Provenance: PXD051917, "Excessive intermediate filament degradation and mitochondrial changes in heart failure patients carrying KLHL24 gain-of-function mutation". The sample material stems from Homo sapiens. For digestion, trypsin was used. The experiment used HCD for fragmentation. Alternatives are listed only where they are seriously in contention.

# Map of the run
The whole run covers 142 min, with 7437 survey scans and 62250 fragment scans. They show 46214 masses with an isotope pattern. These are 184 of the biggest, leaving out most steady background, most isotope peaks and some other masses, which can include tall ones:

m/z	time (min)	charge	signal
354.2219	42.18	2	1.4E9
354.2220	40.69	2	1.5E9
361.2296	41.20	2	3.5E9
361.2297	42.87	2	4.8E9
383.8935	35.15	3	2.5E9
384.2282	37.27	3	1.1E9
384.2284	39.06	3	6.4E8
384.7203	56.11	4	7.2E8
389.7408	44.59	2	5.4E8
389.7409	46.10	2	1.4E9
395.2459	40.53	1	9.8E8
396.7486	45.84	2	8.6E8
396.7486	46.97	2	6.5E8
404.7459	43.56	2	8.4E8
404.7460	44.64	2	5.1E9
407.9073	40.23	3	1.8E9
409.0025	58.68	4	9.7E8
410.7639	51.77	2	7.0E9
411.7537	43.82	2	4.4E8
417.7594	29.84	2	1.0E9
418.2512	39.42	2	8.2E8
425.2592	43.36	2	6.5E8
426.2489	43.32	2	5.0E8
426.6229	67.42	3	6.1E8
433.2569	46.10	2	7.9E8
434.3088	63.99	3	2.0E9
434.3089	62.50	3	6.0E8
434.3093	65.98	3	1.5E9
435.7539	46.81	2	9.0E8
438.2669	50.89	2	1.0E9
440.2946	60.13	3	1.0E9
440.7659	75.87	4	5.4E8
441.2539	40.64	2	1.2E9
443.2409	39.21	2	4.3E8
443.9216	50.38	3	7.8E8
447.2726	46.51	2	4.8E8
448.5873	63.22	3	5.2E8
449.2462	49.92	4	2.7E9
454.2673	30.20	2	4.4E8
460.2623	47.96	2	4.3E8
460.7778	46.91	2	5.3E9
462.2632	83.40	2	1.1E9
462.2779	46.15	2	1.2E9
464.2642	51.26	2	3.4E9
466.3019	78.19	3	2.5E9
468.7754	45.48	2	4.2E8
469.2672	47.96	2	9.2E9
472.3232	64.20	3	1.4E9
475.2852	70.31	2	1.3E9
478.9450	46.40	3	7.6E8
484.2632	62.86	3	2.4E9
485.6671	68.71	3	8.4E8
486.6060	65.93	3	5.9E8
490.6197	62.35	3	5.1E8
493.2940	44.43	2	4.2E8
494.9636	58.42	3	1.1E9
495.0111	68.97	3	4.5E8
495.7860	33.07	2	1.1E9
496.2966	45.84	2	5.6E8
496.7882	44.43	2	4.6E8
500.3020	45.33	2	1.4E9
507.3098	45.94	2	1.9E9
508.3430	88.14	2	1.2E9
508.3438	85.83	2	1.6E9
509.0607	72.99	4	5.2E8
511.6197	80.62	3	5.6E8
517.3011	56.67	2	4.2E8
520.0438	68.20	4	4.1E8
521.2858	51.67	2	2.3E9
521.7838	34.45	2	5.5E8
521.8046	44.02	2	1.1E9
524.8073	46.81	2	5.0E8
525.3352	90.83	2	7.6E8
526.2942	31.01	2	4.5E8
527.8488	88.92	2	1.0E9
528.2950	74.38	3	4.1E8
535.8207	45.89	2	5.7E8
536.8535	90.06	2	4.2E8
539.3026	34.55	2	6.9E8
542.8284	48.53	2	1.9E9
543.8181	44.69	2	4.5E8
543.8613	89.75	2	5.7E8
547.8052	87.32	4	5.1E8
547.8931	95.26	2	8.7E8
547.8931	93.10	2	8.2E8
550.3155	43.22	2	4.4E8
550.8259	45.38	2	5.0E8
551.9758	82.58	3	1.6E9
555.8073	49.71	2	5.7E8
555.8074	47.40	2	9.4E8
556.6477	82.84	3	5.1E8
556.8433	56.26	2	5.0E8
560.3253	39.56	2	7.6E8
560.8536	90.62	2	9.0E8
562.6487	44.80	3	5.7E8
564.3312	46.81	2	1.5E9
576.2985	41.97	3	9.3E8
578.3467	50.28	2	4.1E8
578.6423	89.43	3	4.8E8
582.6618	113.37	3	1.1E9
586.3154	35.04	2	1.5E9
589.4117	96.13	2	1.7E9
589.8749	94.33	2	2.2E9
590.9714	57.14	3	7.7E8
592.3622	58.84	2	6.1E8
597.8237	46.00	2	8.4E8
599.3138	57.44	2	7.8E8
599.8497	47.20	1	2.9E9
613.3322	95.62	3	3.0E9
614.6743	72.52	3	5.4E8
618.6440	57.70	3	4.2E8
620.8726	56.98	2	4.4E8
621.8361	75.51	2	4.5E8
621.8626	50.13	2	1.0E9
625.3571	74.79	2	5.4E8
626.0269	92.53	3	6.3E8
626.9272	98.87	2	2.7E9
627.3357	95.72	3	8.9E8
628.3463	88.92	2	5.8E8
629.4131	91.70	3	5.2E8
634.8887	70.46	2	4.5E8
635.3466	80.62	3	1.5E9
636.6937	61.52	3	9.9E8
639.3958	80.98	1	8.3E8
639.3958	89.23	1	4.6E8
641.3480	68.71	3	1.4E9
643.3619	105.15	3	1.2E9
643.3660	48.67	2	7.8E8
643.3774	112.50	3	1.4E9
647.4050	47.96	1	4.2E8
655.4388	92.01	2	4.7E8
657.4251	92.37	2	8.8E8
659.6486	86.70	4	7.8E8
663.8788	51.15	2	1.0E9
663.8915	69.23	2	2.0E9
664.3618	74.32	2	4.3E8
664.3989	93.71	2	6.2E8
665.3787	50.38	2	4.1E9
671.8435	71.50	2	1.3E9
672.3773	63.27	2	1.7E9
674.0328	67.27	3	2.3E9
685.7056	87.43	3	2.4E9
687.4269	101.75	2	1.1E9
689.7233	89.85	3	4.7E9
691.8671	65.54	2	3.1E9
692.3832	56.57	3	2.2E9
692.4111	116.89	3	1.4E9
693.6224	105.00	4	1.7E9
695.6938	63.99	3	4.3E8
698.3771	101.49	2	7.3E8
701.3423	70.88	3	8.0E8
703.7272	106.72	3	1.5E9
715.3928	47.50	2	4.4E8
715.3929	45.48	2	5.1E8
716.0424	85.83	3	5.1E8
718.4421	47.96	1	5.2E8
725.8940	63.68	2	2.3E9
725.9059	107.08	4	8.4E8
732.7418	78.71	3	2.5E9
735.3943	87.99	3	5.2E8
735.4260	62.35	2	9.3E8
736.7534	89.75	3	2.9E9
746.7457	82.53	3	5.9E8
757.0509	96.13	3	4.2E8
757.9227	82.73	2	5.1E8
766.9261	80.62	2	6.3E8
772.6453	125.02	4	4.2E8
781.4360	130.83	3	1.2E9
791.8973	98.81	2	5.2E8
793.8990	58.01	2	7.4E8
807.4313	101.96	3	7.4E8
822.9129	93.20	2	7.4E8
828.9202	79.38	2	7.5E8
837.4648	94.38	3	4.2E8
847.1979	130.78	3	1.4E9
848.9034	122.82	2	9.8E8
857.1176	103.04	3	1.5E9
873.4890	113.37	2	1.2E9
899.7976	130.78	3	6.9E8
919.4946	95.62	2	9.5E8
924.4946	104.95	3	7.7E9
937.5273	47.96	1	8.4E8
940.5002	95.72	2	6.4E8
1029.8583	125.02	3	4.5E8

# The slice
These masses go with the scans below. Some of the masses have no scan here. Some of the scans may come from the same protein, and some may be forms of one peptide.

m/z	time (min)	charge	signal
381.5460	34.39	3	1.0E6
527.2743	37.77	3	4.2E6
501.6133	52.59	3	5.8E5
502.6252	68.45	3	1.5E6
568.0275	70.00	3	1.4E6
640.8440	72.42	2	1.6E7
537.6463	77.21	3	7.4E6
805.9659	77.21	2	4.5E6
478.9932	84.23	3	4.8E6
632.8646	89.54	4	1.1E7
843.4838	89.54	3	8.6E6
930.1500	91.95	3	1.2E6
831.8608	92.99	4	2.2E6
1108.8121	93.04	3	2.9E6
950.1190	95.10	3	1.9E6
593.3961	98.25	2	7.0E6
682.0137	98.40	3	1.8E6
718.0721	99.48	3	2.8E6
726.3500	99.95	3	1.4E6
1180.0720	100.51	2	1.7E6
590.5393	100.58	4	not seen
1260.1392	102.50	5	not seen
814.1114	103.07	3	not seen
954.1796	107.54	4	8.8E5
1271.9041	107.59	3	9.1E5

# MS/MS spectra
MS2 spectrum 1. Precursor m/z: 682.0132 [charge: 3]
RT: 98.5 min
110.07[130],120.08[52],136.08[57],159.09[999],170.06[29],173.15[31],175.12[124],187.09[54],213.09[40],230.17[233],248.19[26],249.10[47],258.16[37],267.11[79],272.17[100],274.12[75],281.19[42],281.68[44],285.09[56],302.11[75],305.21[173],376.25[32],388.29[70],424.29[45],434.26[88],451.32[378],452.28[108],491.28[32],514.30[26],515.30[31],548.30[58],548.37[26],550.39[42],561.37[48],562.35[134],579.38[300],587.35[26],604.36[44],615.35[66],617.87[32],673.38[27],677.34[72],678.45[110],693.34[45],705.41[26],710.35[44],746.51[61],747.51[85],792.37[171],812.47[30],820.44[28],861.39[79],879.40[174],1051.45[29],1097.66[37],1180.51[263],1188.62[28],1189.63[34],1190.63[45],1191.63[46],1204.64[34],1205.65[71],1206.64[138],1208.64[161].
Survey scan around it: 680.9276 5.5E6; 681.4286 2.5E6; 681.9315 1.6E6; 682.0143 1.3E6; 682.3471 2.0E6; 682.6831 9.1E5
Explained peaks: y(1) +K[+304.2071] 451.32; y(2) +Q 579.38; y(3) +V 678.45; b(1) +[+304.2071]-E 434.26; b(2) +N 548.30; b(3) +E 677.34; b(4) +D 792.37; b(5) +S 879.40; b(7) +WD 1180.51; y(2)-H2O 561.37; y(2)-NH3 562.35; y(2)-NH3++ 281.68; b(5)-H2O 861.39; internal-SW 274.12; internal-WD 302.11; imm W 159.09; whole tag 305.21
Leading candidate: [+304.2071]-ENEDSWDWVQK[+304.2071], probability 99%
Source protein: Integrin alpha-9 (ITGA9, Q13797)
Likely interfering peptide: [+304.2071]-EGITDTAQTIYETAAR (3+, m/z 682.02): y(1) 175.12; b(2) 491.28; b(3) 604.36; b(4) 705.41; y(6) 710.35; b(5) 820.44

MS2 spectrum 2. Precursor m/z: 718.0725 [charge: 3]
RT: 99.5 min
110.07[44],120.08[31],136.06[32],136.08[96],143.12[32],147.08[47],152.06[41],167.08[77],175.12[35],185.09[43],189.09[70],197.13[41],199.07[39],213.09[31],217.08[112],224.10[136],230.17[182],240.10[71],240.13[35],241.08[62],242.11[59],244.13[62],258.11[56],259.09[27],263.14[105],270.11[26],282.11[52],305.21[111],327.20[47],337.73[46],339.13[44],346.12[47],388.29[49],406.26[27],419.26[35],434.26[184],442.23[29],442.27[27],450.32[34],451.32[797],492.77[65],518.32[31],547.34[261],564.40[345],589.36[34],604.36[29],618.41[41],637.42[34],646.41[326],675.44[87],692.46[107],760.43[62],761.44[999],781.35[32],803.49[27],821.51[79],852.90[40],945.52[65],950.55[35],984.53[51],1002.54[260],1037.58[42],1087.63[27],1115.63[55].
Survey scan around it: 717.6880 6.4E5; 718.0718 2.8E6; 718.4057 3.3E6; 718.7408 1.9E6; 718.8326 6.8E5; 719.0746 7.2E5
Explained peaks: y(1) +K[+304.2071] 451.32; y(2) +L 564.40; y(3) +Q 692.46; y(4) +E 821.51; y(5) +E 950.55; y(6) +S 1037.58; b(1) +[+304.2071]-E 434.26; b(2) +L 547.34; b(3) +V 646.41; b(4) +D 761.44; b(6) +PS 945.52; b(7) +G 1002.54; b(8) +L 1115.63; y(3)-NH3 675.44; y(4)-H2O 803.49; b(7)-H2O 984.53; a(1) 406.26; a(3) 618.41; a(8) 1087.63; internal-PS-H2O 167.08; internal-PS 185.09; internal-SE-CO 189.09; internal-SE-H2O 199.07; internal-DP 213.09; internal-SE 217.08; internal-PSG-H2O 224.10; internal-EQ-H2O 240.10; internal-EE-H2O 241.08; internal-PSG 242.11; internal-EQ 258.11; internal-EE 259.09; internal-SEE 346.12; internal-PSGLS 442.23; whole tag 305.21
Leading candidate: [+304.2071]-ELVDPSGLSEEQLK[+304.2071], probability 99%
Source protein: Band 4.1-like protein 4A (EPB41L4A, Q9HCS5)

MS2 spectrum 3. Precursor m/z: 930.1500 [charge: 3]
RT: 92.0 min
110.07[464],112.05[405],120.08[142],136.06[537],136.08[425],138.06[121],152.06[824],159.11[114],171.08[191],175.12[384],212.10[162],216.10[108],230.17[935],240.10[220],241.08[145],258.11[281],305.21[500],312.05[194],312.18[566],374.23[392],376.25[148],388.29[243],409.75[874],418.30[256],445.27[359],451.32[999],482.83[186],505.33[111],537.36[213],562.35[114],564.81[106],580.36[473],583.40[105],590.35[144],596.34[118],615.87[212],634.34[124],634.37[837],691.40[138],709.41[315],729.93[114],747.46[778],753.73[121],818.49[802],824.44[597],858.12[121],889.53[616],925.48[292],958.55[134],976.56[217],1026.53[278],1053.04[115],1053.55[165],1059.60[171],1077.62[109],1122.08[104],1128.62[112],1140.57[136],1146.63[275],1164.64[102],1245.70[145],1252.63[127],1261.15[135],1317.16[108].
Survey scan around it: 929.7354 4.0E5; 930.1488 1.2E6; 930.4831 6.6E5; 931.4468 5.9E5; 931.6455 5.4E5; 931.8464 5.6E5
Explained peaks: y(1) +K[+304.2071] 451.32; y(2) +E 580.36; y(3) +E 709.41; y(4) +D 824.44; y(5) +T 925.48; y(6) +T 1026.53; y(7) +N 1140.57; b(1) +[+304.2071]-L 418.30; b(2) +S 505.33; b(3) +E 634.37; b(4) +L 747.46; b(5) +A 818.49; b(6) +A 889.53; b(7) +S 976.56; b(8) +T 1077.62; b(9) +S 1164.64; y(2)-H2O 562.35; y(3)-H2O 691.40; b(7)-H2O 958.55; b(8)-H2O 1059.60; b(9)-H2O 1146.63; b(10)-H2O 1245.70; internal-NT 216.10; internal-QE-H2O 240.10; internal-QE 258.11; whole tag 305.21
Leading candidate: [+304.2071]-LSELAASTSVQEQNTTDEEK[+304.2071], probability 99%
Source protein: Protein CLEC16A (CLEC16A, Q2KHT3)

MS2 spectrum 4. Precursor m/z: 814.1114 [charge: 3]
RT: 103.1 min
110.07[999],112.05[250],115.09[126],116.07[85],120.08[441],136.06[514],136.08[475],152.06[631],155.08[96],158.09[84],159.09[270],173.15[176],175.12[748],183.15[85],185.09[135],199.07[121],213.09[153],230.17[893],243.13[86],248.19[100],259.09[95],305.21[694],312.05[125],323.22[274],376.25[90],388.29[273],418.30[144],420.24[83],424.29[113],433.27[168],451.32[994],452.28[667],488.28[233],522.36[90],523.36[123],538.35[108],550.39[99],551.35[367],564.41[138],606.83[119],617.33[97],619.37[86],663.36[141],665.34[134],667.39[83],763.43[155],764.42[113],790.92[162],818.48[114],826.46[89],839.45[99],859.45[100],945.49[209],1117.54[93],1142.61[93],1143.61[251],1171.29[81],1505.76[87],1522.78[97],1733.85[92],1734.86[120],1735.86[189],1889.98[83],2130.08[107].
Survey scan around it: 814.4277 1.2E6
Explained peaks: y(1) +R 175.12; y(4) +AIE 488.28; y(5) +E 617.33; y(7) +LE 859.45; y(9) +EE 1117.54; y(11)++ +QK[+304.2071] 839.45; y(13) +PD 1889.98; y(13)++ 945.49; b(1) +[+304.2071]-F 452.28; b(2) +V 551.35; b(4) +PD 763.43; y(1)-NH3 158.09; a(1) 424.29; a(2) 523.36; imm F 120.08; whole tag 305.21
Leading candidate: [+304.2071]-FVPDQK[+304.2071]EELEEAIER, probability 99%
Source protein: Band 4.1-like protein 4A (EPB41L4A, Q9HCS5)

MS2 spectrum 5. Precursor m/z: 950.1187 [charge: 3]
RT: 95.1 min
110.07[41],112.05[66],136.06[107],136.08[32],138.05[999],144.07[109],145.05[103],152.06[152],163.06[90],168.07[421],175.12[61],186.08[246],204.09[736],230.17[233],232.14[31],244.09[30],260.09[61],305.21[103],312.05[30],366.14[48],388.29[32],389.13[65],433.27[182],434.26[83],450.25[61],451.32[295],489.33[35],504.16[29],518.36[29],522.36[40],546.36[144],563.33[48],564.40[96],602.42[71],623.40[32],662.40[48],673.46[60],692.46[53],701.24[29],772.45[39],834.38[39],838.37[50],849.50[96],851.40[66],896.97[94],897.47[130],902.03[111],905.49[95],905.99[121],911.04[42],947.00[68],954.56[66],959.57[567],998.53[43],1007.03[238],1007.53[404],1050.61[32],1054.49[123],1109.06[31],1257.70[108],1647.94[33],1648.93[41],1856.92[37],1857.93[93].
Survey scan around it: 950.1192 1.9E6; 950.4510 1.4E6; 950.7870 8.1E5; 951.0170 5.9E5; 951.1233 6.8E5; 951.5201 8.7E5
Explained peaks: y(1) +R 175.12; y(2) +G 232.14; y(4) +AF 450.25; y(5) +I 563.33; y(6) +V 662.40; y(9) +PSL 959.57; b(1) +[+304.2071]-E 434.26; b(5) 851.40; b(5)-NH3 834.38; ox HexNAc fragment 138.05; ox HexNAc fragment 144.07; ox HexNAc-2H2O 168.07; ox HexNAc-H2O 186.08; ox HexNAc 204.09; ox HexHexNAc 366.14; Y0++ 905.49; Y1++ 1007.03; whole tag 305.21; Y0++ isotope 905.99; Y1++ isotope 1007.53
Leading candidate: [+304.2071]-ENTSDPSLVIAFGR plus an N-glycan near 1038 Da; its composition is open, probability 90%
Source protein: Lysosome-associated membrane glycoprotein 1 (LAMP1, P11279)

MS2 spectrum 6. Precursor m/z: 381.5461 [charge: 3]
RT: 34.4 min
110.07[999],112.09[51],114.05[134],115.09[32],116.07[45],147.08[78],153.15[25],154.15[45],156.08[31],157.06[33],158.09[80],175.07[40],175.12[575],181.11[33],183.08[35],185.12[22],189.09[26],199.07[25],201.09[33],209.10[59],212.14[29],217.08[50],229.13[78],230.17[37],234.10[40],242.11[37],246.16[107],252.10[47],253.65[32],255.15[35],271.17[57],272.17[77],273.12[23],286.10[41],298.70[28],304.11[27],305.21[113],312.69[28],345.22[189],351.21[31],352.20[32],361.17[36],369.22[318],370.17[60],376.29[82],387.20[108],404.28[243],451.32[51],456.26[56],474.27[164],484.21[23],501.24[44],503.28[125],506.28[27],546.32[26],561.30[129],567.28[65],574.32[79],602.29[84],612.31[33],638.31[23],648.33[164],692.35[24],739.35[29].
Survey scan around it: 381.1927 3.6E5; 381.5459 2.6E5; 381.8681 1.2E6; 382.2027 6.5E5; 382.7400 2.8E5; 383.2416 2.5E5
Explained peaks: y(1) +R 175.12; y(3) +PD 387.20; y(4) +N 501.24; y(5) +T 602.29; y(6) +H 739.35; b(1) +[+304.2071]-V 404.28; b(2)++ +H 271.17; y(1)-NH3 158.09; y(2)-NH3 273.12; y(4)-NH3 484.21; y(6)-H2O++ 361.17; b(3)-H2O++ 312.69; a(1) 376.29; imm H 110.07; imm R-NH3 112.09; whole tag 305.21
Leading candidate: [+304.2071]-VHTNPDR, probability 99%
Source protein: Integrin alpha-9 (ITGA9, Q13797)
Likely interfering peptide: [+304.2071]-M[+15.9949]DAHPPR (3+, m/z 381.87): y(2) 272.17; y(3) 369.22; y(4) 506.28; b(2) 567.28; b(3) 638.31; y(6) 692.35

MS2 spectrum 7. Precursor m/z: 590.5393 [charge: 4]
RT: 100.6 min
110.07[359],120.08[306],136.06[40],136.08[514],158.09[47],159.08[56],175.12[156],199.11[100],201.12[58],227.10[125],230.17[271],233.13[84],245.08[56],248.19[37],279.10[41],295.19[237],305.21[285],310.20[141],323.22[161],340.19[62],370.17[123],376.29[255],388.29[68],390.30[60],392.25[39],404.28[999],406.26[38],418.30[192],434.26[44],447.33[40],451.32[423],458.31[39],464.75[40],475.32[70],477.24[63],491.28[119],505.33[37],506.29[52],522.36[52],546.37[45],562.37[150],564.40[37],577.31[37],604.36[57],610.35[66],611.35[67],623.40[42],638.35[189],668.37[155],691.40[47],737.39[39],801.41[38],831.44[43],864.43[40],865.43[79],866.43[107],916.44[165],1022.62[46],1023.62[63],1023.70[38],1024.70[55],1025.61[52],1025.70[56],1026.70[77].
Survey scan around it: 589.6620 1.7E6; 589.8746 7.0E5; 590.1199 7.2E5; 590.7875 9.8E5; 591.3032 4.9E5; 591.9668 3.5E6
Explained peaks: y(1) +K[+304.2071] 451.32; y(2) +C[+57.0215] 611.35; y(3) +G 668.37; b(1) +[+304.2071]-E 434.26; b(2) +G 491.28; b(3) +F 638.35; b(4) +Y 801.41; b(5) +D 916.44; a(1) 406.26; a(3) 610.35; imm F 120.08; imm Y 136.08; whole tag 305.21
Leading candidate: [+304.2071]-EGFYDLSSEDPFGC[+57.0215]K[+304.2071], probability 99%
Source protein: Laminin subunit beta-1 (LAMB1, P07942)

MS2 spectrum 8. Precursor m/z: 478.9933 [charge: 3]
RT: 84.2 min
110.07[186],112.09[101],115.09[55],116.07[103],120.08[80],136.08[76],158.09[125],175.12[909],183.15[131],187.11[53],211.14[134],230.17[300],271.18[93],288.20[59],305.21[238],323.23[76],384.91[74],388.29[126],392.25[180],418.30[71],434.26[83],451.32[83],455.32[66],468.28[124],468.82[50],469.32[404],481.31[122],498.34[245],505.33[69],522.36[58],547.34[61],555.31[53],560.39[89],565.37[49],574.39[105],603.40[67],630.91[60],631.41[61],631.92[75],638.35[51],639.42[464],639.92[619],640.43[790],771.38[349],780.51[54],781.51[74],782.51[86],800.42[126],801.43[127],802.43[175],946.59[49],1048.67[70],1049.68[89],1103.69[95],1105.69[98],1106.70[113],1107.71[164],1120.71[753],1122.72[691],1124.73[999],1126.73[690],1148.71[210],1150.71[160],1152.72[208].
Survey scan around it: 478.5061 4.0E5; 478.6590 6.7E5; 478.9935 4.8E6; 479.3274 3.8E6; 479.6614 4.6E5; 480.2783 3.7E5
Explained peaks: y(1) +R 175.12; y(2) +L 288.20; y(4) +LP 498.34; b(1) +[+304.2071]-L 418.30; b(3)++ +K[+304.2071]S 469.32; b(5)++ +LP 574.39; y(1)-NH3 158.09; y(2)-NH3 271.18; y(4)-NH3 481.31; imm R-NH3 112.09; whole tag 305.21
Leading candidate: [+304.2071]-LK[+304.2071]SLPLR, probability 35%; or none of these, probability 65%
Source protein: G patch domain-containing protein 1 (GPATCH1, Q9BRR8), if the peptide is right

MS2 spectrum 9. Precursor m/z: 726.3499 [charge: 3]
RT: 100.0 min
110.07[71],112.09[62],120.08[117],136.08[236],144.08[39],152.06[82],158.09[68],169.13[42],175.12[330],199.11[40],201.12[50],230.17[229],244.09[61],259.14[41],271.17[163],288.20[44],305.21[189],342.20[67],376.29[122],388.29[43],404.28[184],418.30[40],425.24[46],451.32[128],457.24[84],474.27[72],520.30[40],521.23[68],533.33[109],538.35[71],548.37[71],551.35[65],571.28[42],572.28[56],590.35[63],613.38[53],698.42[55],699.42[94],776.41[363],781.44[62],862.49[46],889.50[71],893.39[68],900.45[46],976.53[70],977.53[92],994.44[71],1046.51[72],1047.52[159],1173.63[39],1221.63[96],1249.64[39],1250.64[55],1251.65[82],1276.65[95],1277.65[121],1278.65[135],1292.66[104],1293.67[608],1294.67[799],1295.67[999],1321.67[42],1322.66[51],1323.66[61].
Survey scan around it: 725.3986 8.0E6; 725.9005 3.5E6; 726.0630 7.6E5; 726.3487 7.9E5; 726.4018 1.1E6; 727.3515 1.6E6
Explained peaks: y(1) +R 175.12; y(3) +C[+57.0215]W 521.23; y(7) 893.39; y(8) +T 994.44; b(1) +[+304.2071]-K[+100.0160] 533.33; b(2) +G 590.35; b(4) +AD 776.41; b(5) +I 889.50; y(1)-NH3 158.09; b(9)-H2O 1323.66; imm R-NH3 112.09; imm Y 136.08; whole tag 305.21
Leading candidate: [+304.2071]-K[+100.0160]GADIMYTGTVDC[+57.0215]WR, probability 90%
Source protein: ADP/ATP translocase 3 (SLC25A6, P12236) (or a close relative)

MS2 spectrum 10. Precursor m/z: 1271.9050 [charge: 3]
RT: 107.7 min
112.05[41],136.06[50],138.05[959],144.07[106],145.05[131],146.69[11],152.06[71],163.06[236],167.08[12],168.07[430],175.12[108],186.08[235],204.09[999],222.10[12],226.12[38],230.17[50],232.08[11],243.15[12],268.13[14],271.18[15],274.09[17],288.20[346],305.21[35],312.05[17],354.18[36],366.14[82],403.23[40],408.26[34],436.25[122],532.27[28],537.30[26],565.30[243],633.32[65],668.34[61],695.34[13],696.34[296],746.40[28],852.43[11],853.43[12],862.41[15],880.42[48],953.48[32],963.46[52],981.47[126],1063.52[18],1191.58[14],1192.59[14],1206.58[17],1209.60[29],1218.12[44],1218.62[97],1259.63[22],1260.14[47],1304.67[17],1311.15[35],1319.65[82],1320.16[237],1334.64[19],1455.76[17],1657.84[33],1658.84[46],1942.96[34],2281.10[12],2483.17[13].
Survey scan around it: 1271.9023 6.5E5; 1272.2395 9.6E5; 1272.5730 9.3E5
Explained peaks: y(1) +R 175.12; y(2) +I 288.20; y(3) +D 403.23; y(4) +E 532.27; y(5) +T 633.32; y(6) +L 746.40; b(1) +[+304.2071]-M 436.25; b(2) +E 565.30; b(3) +M 696.34; b(5) +PS 880.42; b(6) +T 981.47; b(8) +PQ 1206.58; b(9) +Q 1334.64; y(2)-NH3 271.18; b(5)-H2O 862.41; b(6)-H2O 963.46; a(1) 408.26; a(2) 537.30; a(3) 668.34; a(5) 852.43; a(6) 953.48; ox HexNAc fragment 138.05; ox HexNAc fragment 144.07; ox HexNAc-2H2O 168.07; ox HexNAc-H2O 186.08; ox HexNAc 204.09; ox HexHexNAc 366.14; Y0++ 1218.12; Y1++ 1319.65; internal-PQ 226.12; internal-PQQ 354.18; whole tag 305.21; a(5) isotope 853.43; Y0++ isotope 1218.62; Y1++ isotope 1320.16
Leading candidate: [+304.2071]-MEMPSTPQQLQN[+1378.4757]LTEDIR, probability 90%
Source protein: Laminin subunit beta-1 (LAMB1, P07942)

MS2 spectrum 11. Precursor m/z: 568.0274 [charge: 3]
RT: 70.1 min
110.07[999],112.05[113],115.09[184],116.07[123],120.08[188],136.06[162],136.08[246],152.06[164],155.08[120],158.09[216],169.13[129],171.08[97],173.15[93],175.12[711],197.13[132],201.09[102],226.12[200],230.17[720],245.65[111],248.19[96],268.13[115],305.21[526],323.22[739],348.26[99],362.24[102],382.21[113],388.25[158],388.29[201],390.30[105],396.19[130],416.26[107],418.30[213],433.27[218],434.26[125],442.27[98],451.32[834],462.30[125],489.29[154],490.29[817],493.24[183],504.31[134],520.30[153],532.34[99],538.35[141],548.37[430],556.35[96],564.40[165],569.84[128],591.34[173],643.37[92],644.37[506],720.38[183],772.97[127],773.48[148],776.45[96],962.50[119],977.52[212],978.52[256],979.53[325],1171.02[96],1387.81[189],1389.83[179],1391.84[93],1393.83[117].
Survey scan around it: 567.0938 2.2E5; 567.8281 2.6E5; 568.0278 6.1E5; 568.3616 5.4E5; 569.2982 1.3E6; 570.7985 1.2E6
Explained peaks: no assignments
Leading candidate: unidentified

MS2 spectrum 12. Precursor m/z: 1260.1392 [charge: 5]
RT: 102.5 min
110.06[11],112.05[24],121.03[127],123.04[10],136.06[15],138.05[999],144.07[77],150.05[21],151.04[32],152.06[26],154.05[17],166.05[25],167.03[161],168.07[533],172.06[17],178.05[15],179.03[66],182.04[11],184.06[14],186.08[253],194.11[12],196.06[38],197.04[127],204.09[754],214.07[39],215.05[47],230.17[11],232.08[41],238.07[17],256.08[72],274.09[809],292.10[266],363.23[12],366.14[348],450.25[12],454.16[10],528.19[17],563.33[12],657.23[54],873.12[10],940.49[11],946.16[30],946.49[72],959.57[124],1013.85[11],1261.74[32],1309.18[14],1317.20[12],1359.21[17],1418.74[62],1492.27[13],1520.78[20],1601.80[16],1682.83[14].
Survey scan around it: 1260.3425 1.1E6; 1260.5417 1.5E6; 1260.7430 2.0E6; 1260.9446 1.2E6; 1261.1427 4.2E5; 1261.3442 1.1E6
Explained peaks: no assignments
Leading candidate: unknown

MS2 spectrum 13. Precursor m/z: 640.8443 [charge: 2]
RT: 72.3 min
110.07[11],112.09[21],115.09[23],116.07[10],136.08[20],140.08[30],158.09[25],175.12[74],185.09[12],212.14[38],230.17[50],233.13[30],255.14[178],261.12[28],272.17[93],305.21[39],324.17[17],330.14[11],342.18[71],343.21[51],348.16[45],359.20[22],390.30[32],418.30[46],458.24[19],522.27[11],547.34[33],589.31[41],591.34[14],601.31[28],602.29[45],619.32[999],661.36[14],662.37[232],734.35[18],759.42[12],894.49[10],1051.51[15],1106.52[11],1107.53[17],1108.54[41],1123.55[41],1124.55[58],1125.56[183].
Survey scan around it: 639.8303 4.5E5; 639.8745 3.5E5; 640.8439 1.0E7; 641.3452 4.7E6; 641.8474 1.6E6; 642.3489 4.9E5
Explained peaks: y(1) +R 175.12; y(2) +P 272.17; y(3) +S 359.20; y(4) +Y 522.27; y(5) +P 619.32; y(6) +D 734.35; b(1) +[+304.2071]-I 418.30; b(2) +E 547.34; b(3) +D 662.37; b(4) +P 759.42; y(1)-NH3 158.09; y(2)-NH3 255.14; y(3)-NH3 342.18; y(5)-H2O 601.31; y(5)-NH3 602.29; a(1) 390.30; internal-SP 185.09; internal-PY-CO 233.13; internal-PY 261.12; internal-PYS-H2O 330.14; internal-PYS 348.16; imm R-NH3 112.09; imm Y 136.08; whole tag 305.21
Leading candidate: [+304.2071]-IEDPYSPR, probability 99%
Source protein: Laminin subunit beta-1 (LAMB1, P07942)

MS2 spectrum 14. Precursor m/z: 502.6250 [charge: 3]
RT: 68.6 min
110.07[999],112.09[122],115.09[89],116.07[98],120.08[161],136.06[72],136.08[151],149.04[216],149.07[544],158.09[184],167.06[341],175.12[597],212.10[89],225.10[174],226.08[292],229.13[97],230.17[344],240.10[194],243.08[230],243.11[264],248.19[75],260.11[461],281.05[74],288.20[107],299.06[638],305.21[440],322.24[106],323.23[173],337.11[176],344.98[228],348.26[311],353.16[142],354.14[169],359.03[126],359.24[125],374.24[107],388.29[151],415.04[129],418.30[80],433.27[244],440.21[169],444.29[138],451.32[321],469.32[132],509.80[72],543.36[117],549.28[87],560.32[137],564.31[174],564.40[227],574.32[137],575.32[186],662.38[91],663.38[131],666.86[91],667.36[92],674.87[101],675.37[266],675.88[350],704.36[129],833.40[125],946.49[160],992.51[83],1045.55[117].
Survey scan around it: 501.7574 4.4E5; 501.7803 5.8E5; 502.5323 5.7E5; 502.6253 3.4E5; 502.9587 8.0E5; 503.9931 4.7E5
Explained peaks: y(1) +R 175.12; y(3) +LA 359.24; y(5) +SE 575.32; y(6) +E 704.36; y(7) +E 833.40; y(8) +L 946.49; y(9) +V 1045.55; b(6)++ 509.80; b(7)++ +E 574.32; y(1)-NH3 158.09; y(2)-NH3 229.13; b(2)-NH3 543.36; imm R-NH3 112.09; whole tag 305.21
Leading candidate: [+304.2071]-RVLEESELAR, probability 99%
Source protein: Neurabin-2 (PPP1R9B, Q96SB3)

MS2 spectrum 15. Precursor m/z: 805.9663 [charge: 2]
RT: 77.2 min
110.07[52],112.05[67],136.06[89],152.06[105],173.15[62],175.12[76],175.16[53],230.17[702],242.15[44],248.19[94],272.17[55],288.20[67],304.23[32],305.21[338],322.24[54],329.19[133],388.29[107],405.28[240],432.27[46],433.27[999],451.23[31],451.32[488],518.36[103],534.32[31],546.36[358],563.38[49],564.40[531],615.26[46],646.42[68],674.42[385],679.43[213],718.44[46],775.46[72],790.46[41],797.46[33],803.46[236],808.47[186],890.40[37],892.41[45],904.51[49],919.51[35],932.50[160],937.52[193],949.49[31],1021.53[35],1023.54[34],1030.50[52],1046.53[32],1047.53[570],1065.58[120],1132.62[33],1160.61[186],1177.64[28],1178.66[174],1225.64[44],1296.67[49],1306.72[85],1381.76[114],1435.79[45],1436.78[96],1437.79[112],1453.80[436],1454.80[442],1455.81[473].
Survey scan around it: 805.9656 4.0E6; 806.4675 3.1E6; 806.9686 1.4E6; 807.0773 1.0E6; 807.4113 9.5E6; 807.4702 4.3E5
Explained peaks: y(1) +K[+304.2071] 451.32; y(2) +L 564.40; y(3) +D 679.43; y(4) +E 808.47; y(5) +E 937.52; y(6) +Q 1065.58; y(7) +L 1178.66; b(1) +[+304.2071]-Q 433.27; b(2) +L 546.36; b(3) +Q 674.42; b(4) +E 803.46; b(5) +E 932.50; b(6) +D 1047.53; b(7) +L 1160.61; y(4)-H2O 790.46; y(5)-H2O 919.51; b(6)-NH3 1030.50; a(1) 405.28; a(2) 518.36; a(3) 646.42; a(4) 775.46; a(5) 904.51; parent-NH3++ 797.46; internal-LQ 242.15; whole tag 305.21
Leading candidate: [+304.2071]-QLQEEDLK[+304.2071], probability 99%
Source protein: Coiled-coil domain-containing protein 50 (CCDC50, Q8IVM0) (or a close relative)

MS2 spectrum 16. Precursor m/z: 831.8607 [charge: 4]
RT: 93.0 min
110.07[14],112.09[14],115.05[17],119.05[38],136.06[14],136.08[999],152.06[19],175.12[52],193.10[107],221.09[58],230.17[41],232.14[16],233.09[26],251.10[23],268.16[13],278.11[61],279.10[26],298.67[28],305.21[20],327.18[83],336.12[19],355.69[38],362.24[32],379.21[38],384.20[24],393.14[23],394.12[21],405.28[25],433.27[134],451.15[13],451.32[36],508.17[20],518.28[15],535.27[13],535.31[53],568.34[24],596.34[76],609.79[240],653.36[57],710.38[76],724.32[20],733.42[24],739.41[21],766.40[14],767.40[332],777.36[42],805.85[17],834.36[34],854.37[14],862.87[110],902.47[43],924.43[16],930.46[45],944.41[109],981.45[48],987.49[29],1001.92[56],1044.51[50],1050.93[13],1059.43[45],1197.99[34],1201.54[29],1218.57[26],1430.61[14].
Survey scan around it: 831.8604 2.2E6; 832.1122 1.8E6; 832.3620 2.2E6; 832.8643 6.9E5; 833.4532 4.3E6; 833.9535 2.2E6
Explained peaks: y(1) +R 175.12; y(2) +G 232.14; y(3) +F 379.21; y(4) +R 535.31; y(4)++ 268.16; y(11) 1218.57; y(11)++ 609.79; y(13)++ +ND 724.32; y(14)++ +Y 805.85; y(15)++ +G 834.36; y(16)++ +G 862.87; y(17)++ +Y 944.41; y(18)++ +D 1001.92; y(19)++ +D 1059.43; y(22)++ +GGY 1197.99; b(1) +[+304.2071]-G 362.24; b(2) +A 433.27; b(3) +Y 596.34; b(4) +G 653.36; b(5) +G 710.38; b(6) +G 767.40; b(7) +Y 930.46; b(8) +G 987.49; b(9) +G 1044.51; y(4)-NH3 518.28; y(7)-NH3 777.36; y(8)-NH3 924.43; y(9)-NH3 981.45; y(11)-NH3 1201.54; y(13)-NH3 1430.61; y(16)-NH3++ 854.37; y(19)-NH3++ 1050.93; a(2) 405.28; a(3) 568.34; a(6) 739.41; a(7) 902.47; internal-GG 115.05; internal-YG-CO 193.10; internal-YG 221.09; internal-YD-CO 251.10; internal-YN 278.11; internal-YD 279.10; internal-GYD 336.12; internal-YND 393.14; internal-YDD 394.12; internal-GYDD 451.15; imm R-NH3 112.09; imm Y 136.08; whole tag 305.21
Leading candidate: [+304.2071]-GAYGGGYGGYDDYGGYNDGYGFGSDRFGR, probability 99%
Source protein: Heterogeneous nuclear ribonucleoprotein H2 (HNRNPH2, P55795)

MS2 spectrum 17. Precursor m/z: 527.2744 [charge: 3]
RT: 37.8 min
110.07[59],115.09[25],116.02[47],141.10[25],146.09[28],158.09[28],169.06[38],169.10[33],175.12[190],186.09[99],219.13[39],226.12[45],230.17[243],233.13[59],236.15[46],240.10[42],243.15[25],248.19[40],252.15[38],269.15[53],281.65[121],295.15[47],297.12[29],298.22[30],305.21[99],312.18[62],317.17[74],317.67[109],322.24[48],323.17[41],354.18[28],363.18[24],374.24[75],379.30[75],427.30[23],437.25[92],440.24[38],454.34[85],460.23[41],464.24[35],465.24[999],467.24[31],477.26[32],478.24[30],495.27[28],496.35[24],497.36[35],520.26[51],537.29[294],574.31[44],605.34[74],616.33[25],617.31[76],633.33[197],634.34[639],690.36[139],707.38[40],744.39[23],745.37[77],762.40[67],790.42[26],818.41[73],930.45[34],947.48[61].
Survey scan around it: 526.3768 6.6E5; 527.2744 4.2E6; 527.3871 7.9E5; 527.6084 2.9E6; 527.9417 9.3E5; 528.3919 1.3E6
Explained peaks: y(1) +R 175.12; y(2) +H 312.18; y(3) +Q 440.24; y(4) +P 537.29; y(4)++ 269.15; y(5) +P 634.34; y(5)++ 317.67; y(6) +Q 762.40; y(8) +GQ 947.48; b(1) +[+304.2071]-C[+57.0215] 465.24; b(3) +PA 633.33; b(4) +G 690.36; b(5) +Q 818.41; y(1)-NH3 158.09; y(2)-NH3 295.15; y(4)-NH3 520.26; y(5)-NH3 617.31; y(6)-NH3 745.37; y(8)-NH3 930.45; a(1) 437.25; a(3) 605.34; a(5) 790.42; internal-PA-CO 141.10; internal-PA 169.10; internal-GQ 186.09; internal-QP 226.12; internal-QPP 323.17; internal-QQP 354.18; internal-PQH 363.18; internal-PPQH 460.23; imm H 110.07; whole tag 305.21
Leading candidate: [+304.2071]-C[+57.0215]PAGQQPPQHR, probability 99%
Source protein: Neurabin-2 (PPP1R9B, Q96SB3)

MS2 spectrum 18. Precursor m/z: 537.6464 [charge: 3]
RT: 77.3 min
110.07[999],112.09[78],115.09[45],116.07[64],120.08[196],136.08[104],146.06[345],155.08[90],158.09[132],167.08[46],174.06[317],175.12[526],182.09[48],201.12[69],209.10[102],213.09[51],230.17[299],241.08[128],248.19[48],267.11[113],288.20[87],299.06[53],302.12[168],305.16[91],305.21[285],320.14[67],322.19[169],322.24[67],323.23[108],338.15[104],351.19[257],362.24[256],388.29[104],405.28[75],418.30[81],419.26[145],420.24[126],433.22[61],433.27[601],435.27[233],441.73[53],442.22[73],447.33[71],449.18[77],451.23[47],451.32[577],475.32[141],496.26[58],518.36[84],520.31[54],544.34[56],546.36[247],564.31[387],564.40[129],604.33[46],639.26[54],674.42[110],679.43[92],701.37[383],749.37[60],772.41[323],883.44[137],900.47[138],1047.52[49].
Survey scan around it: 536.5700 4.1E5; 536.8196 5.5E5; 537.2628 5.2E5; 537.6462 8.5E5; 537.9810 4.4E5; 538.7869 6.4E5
Same neutral mass as scan 15, at another charge and at about the same time. The peaks in common include that scan's b(1), b(2), b(3), b(6), y(1), y(2) and y(3).
Explained peaks: y(1) +K[+304.2071] 451.32; y(2) +L 564.40; y(3) +D 679.43; b(1) +[+304.2071]-Q 433.27; b(2) +L 546.36; b(3) +Q 674.42; b(6) +EED 1047.52; a(1) 405.28; a(2) 518.36; whole tag 305.21
Leading candidate: [+304.2071]-QLQEEDLK[+304.2071], probability 95%
Source protein: Coiled-coil domain-containing protein 50 (CCDC50, Q8IVM0) (or a close relative)

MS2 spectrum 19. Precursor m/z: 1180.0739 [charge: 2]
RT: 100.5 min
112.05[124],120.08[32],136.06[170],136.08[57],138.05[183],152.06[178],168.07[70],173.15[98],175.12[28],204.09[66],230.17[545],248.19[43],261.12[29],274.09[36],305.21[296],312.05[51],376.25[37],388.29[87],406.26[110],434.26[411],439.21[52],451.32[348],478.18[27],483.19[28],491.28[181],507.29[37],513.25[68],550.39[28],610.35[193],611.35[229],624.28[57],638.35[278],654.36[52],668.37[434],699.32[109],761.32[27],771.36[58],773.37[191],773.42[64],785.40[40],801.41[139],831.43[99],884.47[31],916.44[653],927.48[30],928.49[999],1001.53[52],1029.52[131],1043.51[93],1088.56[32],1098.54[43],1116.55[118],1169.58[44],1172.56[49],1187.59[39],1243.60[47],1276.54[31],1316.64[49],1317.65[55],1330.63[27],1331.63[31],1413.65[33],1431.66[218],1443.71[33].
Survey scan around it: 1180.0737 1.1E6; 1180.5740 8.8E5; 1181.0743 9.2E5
The same neutral mass as scan 7, at another charge and at about the same time. The peaks in common include that scan's b(1), b(2), b(3), b(4), b(5), y(1), y(2) and y(3).
Explained peaks: y(1) +K[+304.2071] 451.32; y(2) +C[+57.0215] 611.35; y(3) +G 668.37; y(8) 1243.60; y(9) +S 1330.63; y(10) +L 1443.71; b(1) +[+304.2071]-E 434.26; b(2) +G 491.28; b(3) +F 638.35; b(4) +Y 801.41; b(5) +D 916.44; b(6) +L 1029.52; b(7) +S 1116.55; y(11)-NH3++ 771.36; b(7)-H2O 1098.54; a(1) 406.26; a(3) 610.35; a(6) 1001.53; a(7) 1088.56; internal-GFYD 483.19; imm F 120.08; imm Y 136.08; whole tag 305.21; y(9) isotope 1331.63
Leading candidate: [+304.2071]-EGFYDLSSEDPFGC[+57.0215]K[+304.2071], probability 99%
Source protein: Laminin subunit beta-1 (LAMB1, P07942)

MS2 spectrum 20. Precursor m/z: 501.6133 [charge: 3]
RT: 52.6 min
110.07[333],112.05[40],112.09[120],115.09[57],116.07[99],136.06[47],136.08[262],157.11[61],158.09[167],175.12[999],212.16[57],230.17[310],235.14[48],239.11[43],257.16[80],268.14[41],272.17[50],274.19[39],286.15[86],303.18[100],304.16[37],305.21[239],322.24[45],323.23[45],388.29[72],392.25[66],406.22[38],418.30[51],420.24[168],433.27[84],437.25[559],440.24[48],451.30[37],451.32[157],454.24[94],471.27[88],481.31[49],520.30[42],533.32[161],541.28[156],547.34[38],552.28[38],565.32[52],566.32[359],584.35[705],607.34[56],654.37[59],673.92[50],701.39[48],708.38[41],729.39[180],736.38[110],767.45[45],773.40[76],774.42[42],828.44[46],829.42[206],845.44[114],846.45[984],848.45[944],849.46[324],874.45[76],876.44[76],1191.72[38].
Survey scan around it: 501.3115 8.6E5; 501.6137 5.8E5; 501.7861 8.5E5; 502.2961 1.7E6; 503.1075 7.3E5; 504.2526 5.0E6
Explained peaks: y(1) +R 175.12; y(2) +Q 303.18; y(3) +H 440.24; y(4) +T 541.28; y(5) +I 654.37; y(6) +L 767.45; b(1) +[+304.2071]-Q 433.27; b(2) +S 520.30; b(3) +S 607.34; b(4) +E 736.38; b(5) +L 849.46; y(1)-H2O 157.11; y(1)-NH3 158.09; y(2)-NH3 286.15; a(4) 708.38; imm H 110.07; imm R-NH3 112.09; whole tag 305.21
Leading candidate: [+304.2071]-QSSELITHQR, probability 99%
Source protein: Zinc finger protein 397 (ZNF397, Q8NF99)

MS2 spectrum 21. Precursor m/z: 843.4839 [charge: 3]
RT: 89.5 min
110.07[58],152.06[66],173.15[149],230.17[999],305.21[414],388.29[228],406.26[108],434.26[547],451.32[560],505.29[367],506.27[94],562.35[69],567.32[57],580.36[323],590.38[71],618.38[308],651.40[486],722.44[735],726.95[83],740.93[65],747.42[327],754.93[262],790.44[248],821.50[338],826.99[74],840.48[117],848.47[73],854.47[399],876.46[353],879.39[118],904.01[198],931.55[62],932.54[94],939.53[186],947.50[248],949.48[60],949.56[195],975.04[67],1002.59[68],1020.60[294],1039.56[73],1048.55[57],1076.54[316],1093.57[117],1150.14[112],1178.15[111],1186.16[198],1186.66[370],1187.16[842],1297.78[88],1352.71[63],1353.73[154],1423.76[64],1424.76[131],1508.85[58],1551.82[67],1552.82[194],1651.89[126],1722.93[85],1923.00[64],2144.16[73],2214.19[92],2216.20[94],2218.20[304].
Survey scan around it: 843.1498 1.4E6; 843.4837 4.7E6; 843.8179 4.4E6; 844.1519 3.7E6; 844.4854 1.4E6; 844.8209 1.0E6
Explained peaks: y(1) +K[+304.2071] 451.32; y(2) +E 580.36; y(3) +A 651.40; y(4) +A 722.44; y(5) +V 821.50; y(6) +Q 949.56; y(7) +A 1020.60; y(8)++ +K[+304.2071] 726.95; y(10)++ +AE 826.99; b(1) +[+304.2071]-E 434.26; b(2) +A 505.29; b(3) +L 618.38; b(4) +E 747.42; b(5) +E 876.46; b(6) +A 947.50; b(7) +E 1076.54; b(8) +K[+304.2071] 1508.85; b(8)++ 754.93; b(9)++ +A 790.44; b(10)++ +Q 854.47; b(11)++ +V 904.01; b(12)++ +A 939.53; b(13)++ +A 975.04; b(14)++ +E 1039.56; y(2)-H2O 562.35; y(6)-H2O 931.55; y(6)-NH3 932.54; y(7)-H2O 1002.59; a(1) 406.26; a(3) 590.38; a(5) 848.47; a(7) 1048.55; whole tag 305.21
Leading candidate: [+304.2071]-EALEEAEK[+304.2071]AQVAAEK[+304.2071], probability 99%
Source protein: Laminin subunit beta-1 (LAMB1, P07942)

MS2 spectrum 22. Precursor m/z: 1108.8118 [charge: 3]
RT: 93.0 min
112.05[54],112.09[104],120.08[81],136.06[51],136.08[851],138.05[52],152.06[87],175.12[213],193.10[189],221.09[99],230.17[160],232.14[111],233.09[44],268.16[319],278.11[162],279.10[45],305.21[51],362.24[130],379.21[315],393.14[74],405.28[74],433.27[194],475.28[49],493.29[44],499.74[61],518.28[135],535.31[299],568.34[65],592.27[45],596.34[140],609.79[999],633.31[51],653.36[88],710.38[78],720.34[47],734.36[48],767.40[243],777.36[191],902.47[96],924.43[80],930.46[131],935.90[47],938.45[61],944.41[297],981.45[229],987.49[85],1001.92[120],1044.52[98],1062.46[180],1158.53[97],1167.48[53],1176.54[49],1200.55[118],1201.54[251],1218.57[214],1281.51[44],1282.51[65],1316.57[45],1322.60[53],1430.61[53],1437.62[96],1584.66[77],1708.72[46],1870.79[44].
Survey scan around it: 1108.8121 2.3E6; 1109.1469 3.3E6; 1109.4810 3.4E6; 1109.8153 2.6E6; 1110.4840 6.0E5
The same neutral mass as scan 16, in a different charge state and at about the same time. Shared peaks include scan 16's y(2), y(3), y(4), y(4)++, y(11), y(11)++, y(17)++ and y(18)++.
Explained peaks: y(1) +R 175.12; y(2) +G 232.14; y(3) +F 379.21; y(4) +R 535.31; y(4)++ 268.16; y(9)++ 499.74; y(11) +GY 1218.57; y(11)++ 609.79; y(17)++ 944.41; y(18)++ +D 1001.92; b(1) +[+304.2071]-G 362.24; b(2) +A 433.27; b(3) +Y 596.34; b(4) +G 653.36; b(5) +G 710.38; b(6) +G 767.40; b(7) +Y 930.46; b(8) +G 987.49; b(11) +GYD 1322.60; b(12) +D 1437.62; y(4)-NH3 518.28; y(5)-NH3 633.31; y(6)-NH3 720.34; y(7)-NH3 777.36; y(8)-NH3 924.43; y(9)-NH3 981.45; y(11)-H2O 1200.55; y(11)-NH3 1201.54; y(12)-NH3 1316.57; y(13)-NH3 1430.61; y(17)-NH3 1870.79; y(17)-NH3++ 935.90; a(2) 405.28; a(3) 568.34; a(7) 902.47; internal-YG-CO 193.10; internal-YG 221.09; internal-YN 278.11; internal-YD 279.10; internal-YND 393.14; imm R-NH3 112.09; imm F 120.08; imm Y 136.08; whole tag 305.21
Leading candidate: [+304.2071]-GAYGGGYGGYDDYGGYNDGYGFGSDRFGR, probability 99%
Source protein: Heterogeneous nuclear ribonucleoprotein H2 (HNRNPH2, P55795)

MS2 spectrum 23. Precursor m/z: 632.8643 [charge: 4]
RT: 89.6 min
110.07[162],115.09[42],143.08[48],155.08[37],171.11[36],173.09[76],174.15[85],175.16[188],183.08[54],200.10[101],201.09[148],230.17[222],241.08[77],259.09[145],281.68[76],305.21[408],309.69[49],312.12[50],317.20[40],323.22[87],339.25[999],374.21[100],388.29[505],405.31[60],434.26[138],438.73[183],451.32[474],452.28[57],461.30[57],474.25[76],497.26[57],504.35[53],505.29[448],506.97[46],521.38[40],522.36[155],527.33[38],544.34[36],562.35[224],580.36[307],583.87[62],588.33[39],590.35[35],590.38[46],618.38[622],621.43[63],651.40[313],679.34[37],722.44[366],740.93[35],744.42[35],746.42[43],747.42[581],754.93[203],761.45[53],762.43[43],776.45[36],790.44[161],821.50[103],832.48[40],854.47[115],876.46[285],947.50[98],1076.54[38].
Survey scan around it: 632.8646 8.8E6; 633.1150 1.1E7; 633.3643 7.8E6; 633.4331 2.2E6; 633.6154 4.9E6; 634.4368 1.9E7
The same neutral mass as scan 21, at another charge and at about the same time. Shared peaks include scan 21's b(8)++, b(9)++, b(10)++, y(1), y(2), y(3), y(4) and y(5).
Explained peaks: y(1) +K[+304.2071] 451.32; y(2) +E 580.36; y(3) +A 651.40; y(4) +A 722.44; y(5) +V 821.50; b(1) +[+304.2071]-E 434.26; b(2) +A 505.29; b(3) +L 618.38; b(4) +E 747.42; b(5) +E 876.46; b(6) +A 947.50; b(7) +E 1076.54; b(8)++ +K[+304.2071] 754.93; b(9)++ +A 790.44; b(10)++ +Q 854.47; y(2)-H2O 562.35; y(2)-H2O++ 281.68; y(3)-H2O++ 317.20; b(8)-NH3++ 746.42; a(3) 590.38; internal-AA-CO 115.09; internal-AA 143.08; internal-VA 171.11; internal-EA-CO 173.09; internal-EA-H2O 183.08; internal-AQ 200.10; internal-EA 201.09; internal-EE-H2O 241.08; internal-EE 259.09; internal-K[+304.2071]A 504.35; internal-EK[+304.2071]AQ 761.45; internal-EAEK[+304.2071] 762.43; whole tag 305.21
Leading candidate: [+304.2071]-EALEEAEK[+304.2071]AQVAAEK[+304.2071], probability 99%
Source protein: Laminin subunit beta-1 (LAMB1, P07942)

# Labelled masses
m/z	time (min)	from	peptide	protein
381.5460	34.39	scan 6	[+304.2071]-VHTNPDR	ITGA9
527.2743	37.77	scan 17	[+304.2071]-C[+57.0215]PAGQQPPQHR	PPP1R9B
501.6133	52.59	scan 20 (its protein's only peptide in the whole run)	[+304.2071]-QSSELITHQR	ZNF397 (rests on one peptide)
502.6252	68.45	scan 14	[+304.2071]-RVLEESELAR	PPP1R9B
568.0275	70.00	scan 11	unknown	-
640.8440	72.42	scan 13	[+304.2071]-IEDPYSPR	LAMB1
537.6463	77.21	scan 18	[+304.2071]-QLQEEDLK[+304.2071]	CCDC50 (or a close relative)
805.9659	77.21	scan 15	[+304.2071]-QLQEEDLK[+304.2071]	CCDC50 (or a close relative)
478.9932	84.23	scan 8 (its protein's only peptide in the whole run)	[+304.2071]-LK[+304.2071]SLPLR (only a guess)	GPATCH1, if the peptide is right (rests on one peptide)
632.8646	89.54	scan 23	[+304.2071]-EALEEAEK[+304.2071]AQVAAEK[+304.2071]	LAMB1
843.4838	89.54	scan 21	[+304.2071]-EALEEAEK[+304.2071]AQVAAEK[+304.2071]	LAMB1
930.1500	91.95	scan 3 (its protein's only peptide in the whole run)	[+304.2071]-LSELAASTSVQEQNTTDEEK[+304.2071]	CLEC16A (rests on one peptide)
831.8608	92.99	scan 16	[+304.2071]-GAYGGGYGGYDDYGGYNDGYGFGSDRFGR	HNRNPH2
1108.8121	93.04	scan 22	[+304.2071]-GAYGGGYGGYDDYGGYNDGYGFGSDRFGR	HNRNPH2
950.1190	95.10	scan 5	[+304.2071]-ENTSDPSLVIAFGR plus an N-glycan near 1038 Da; its composition is open	LAMP1
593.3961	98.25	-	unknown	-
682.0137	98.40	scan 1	[+304.2071]-ENEDSWDWVQK[+304.2071]	ITGA9
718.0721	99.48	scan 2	[+304.2071]-ELVDPSGLSEEQLK[+304.2071]	EPB41L4A
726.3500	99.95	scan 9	[+304.2071]-K[+100.0160]GADIMYTGTVDC[+57.0215]WR	SLC25A6 (or a close relative)
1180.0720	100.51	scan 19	[+304.2071]-EGFYDLSSEDPFGC[+57.0215]K[+304.2071]	LAMB1
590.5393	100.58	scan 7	[+304.2071]-EGFYDLSSEDPFGC[+57.0215]K[+304.2071]	LAMB1
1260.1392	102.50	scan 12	unknown	-
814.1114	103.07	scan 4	[+304.2071]-FVPDQK[+304.2071]EELEEAIER	EPB41L4A
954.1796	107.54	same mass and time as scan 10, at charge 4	[+304.2071]-MEMPSTPQQLQN[+1378.4757]LTEDIR	LAMB1
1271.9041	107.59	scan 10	[+304.2071]-MEMPSTPQQLQN[+1378.4757]LTEDIR	LAMB1

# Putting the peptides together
- Scans 1 and 6: 2 peptides of Integrin alpha-9 (ITGA9, Q13797). These scans cover residues 89-95 and 1023-1033 of its 1035 residues.
- Scans 2 and 4: 2 peptides of Band 4.1-like protein 4A (EPB41L4A, Q9HCS5). These scans cover residues 165-179 and 559-572 of its 686 residues.
- Scans 7, 10, 13, 19, 21 and 23: 4 peptides of Laminin subunit beta-1 (LAMB1, P07942). These scans cover residues 216-223, 442-456, 1531-1548 and 1597-1611 of its 1786 residues.
- Scans 14 and 17: 2 peptides of Neurabin-2 (PPP1R9B, Q96SB3). These scans cover residues 272-282 and 781-790 of its 817 residues.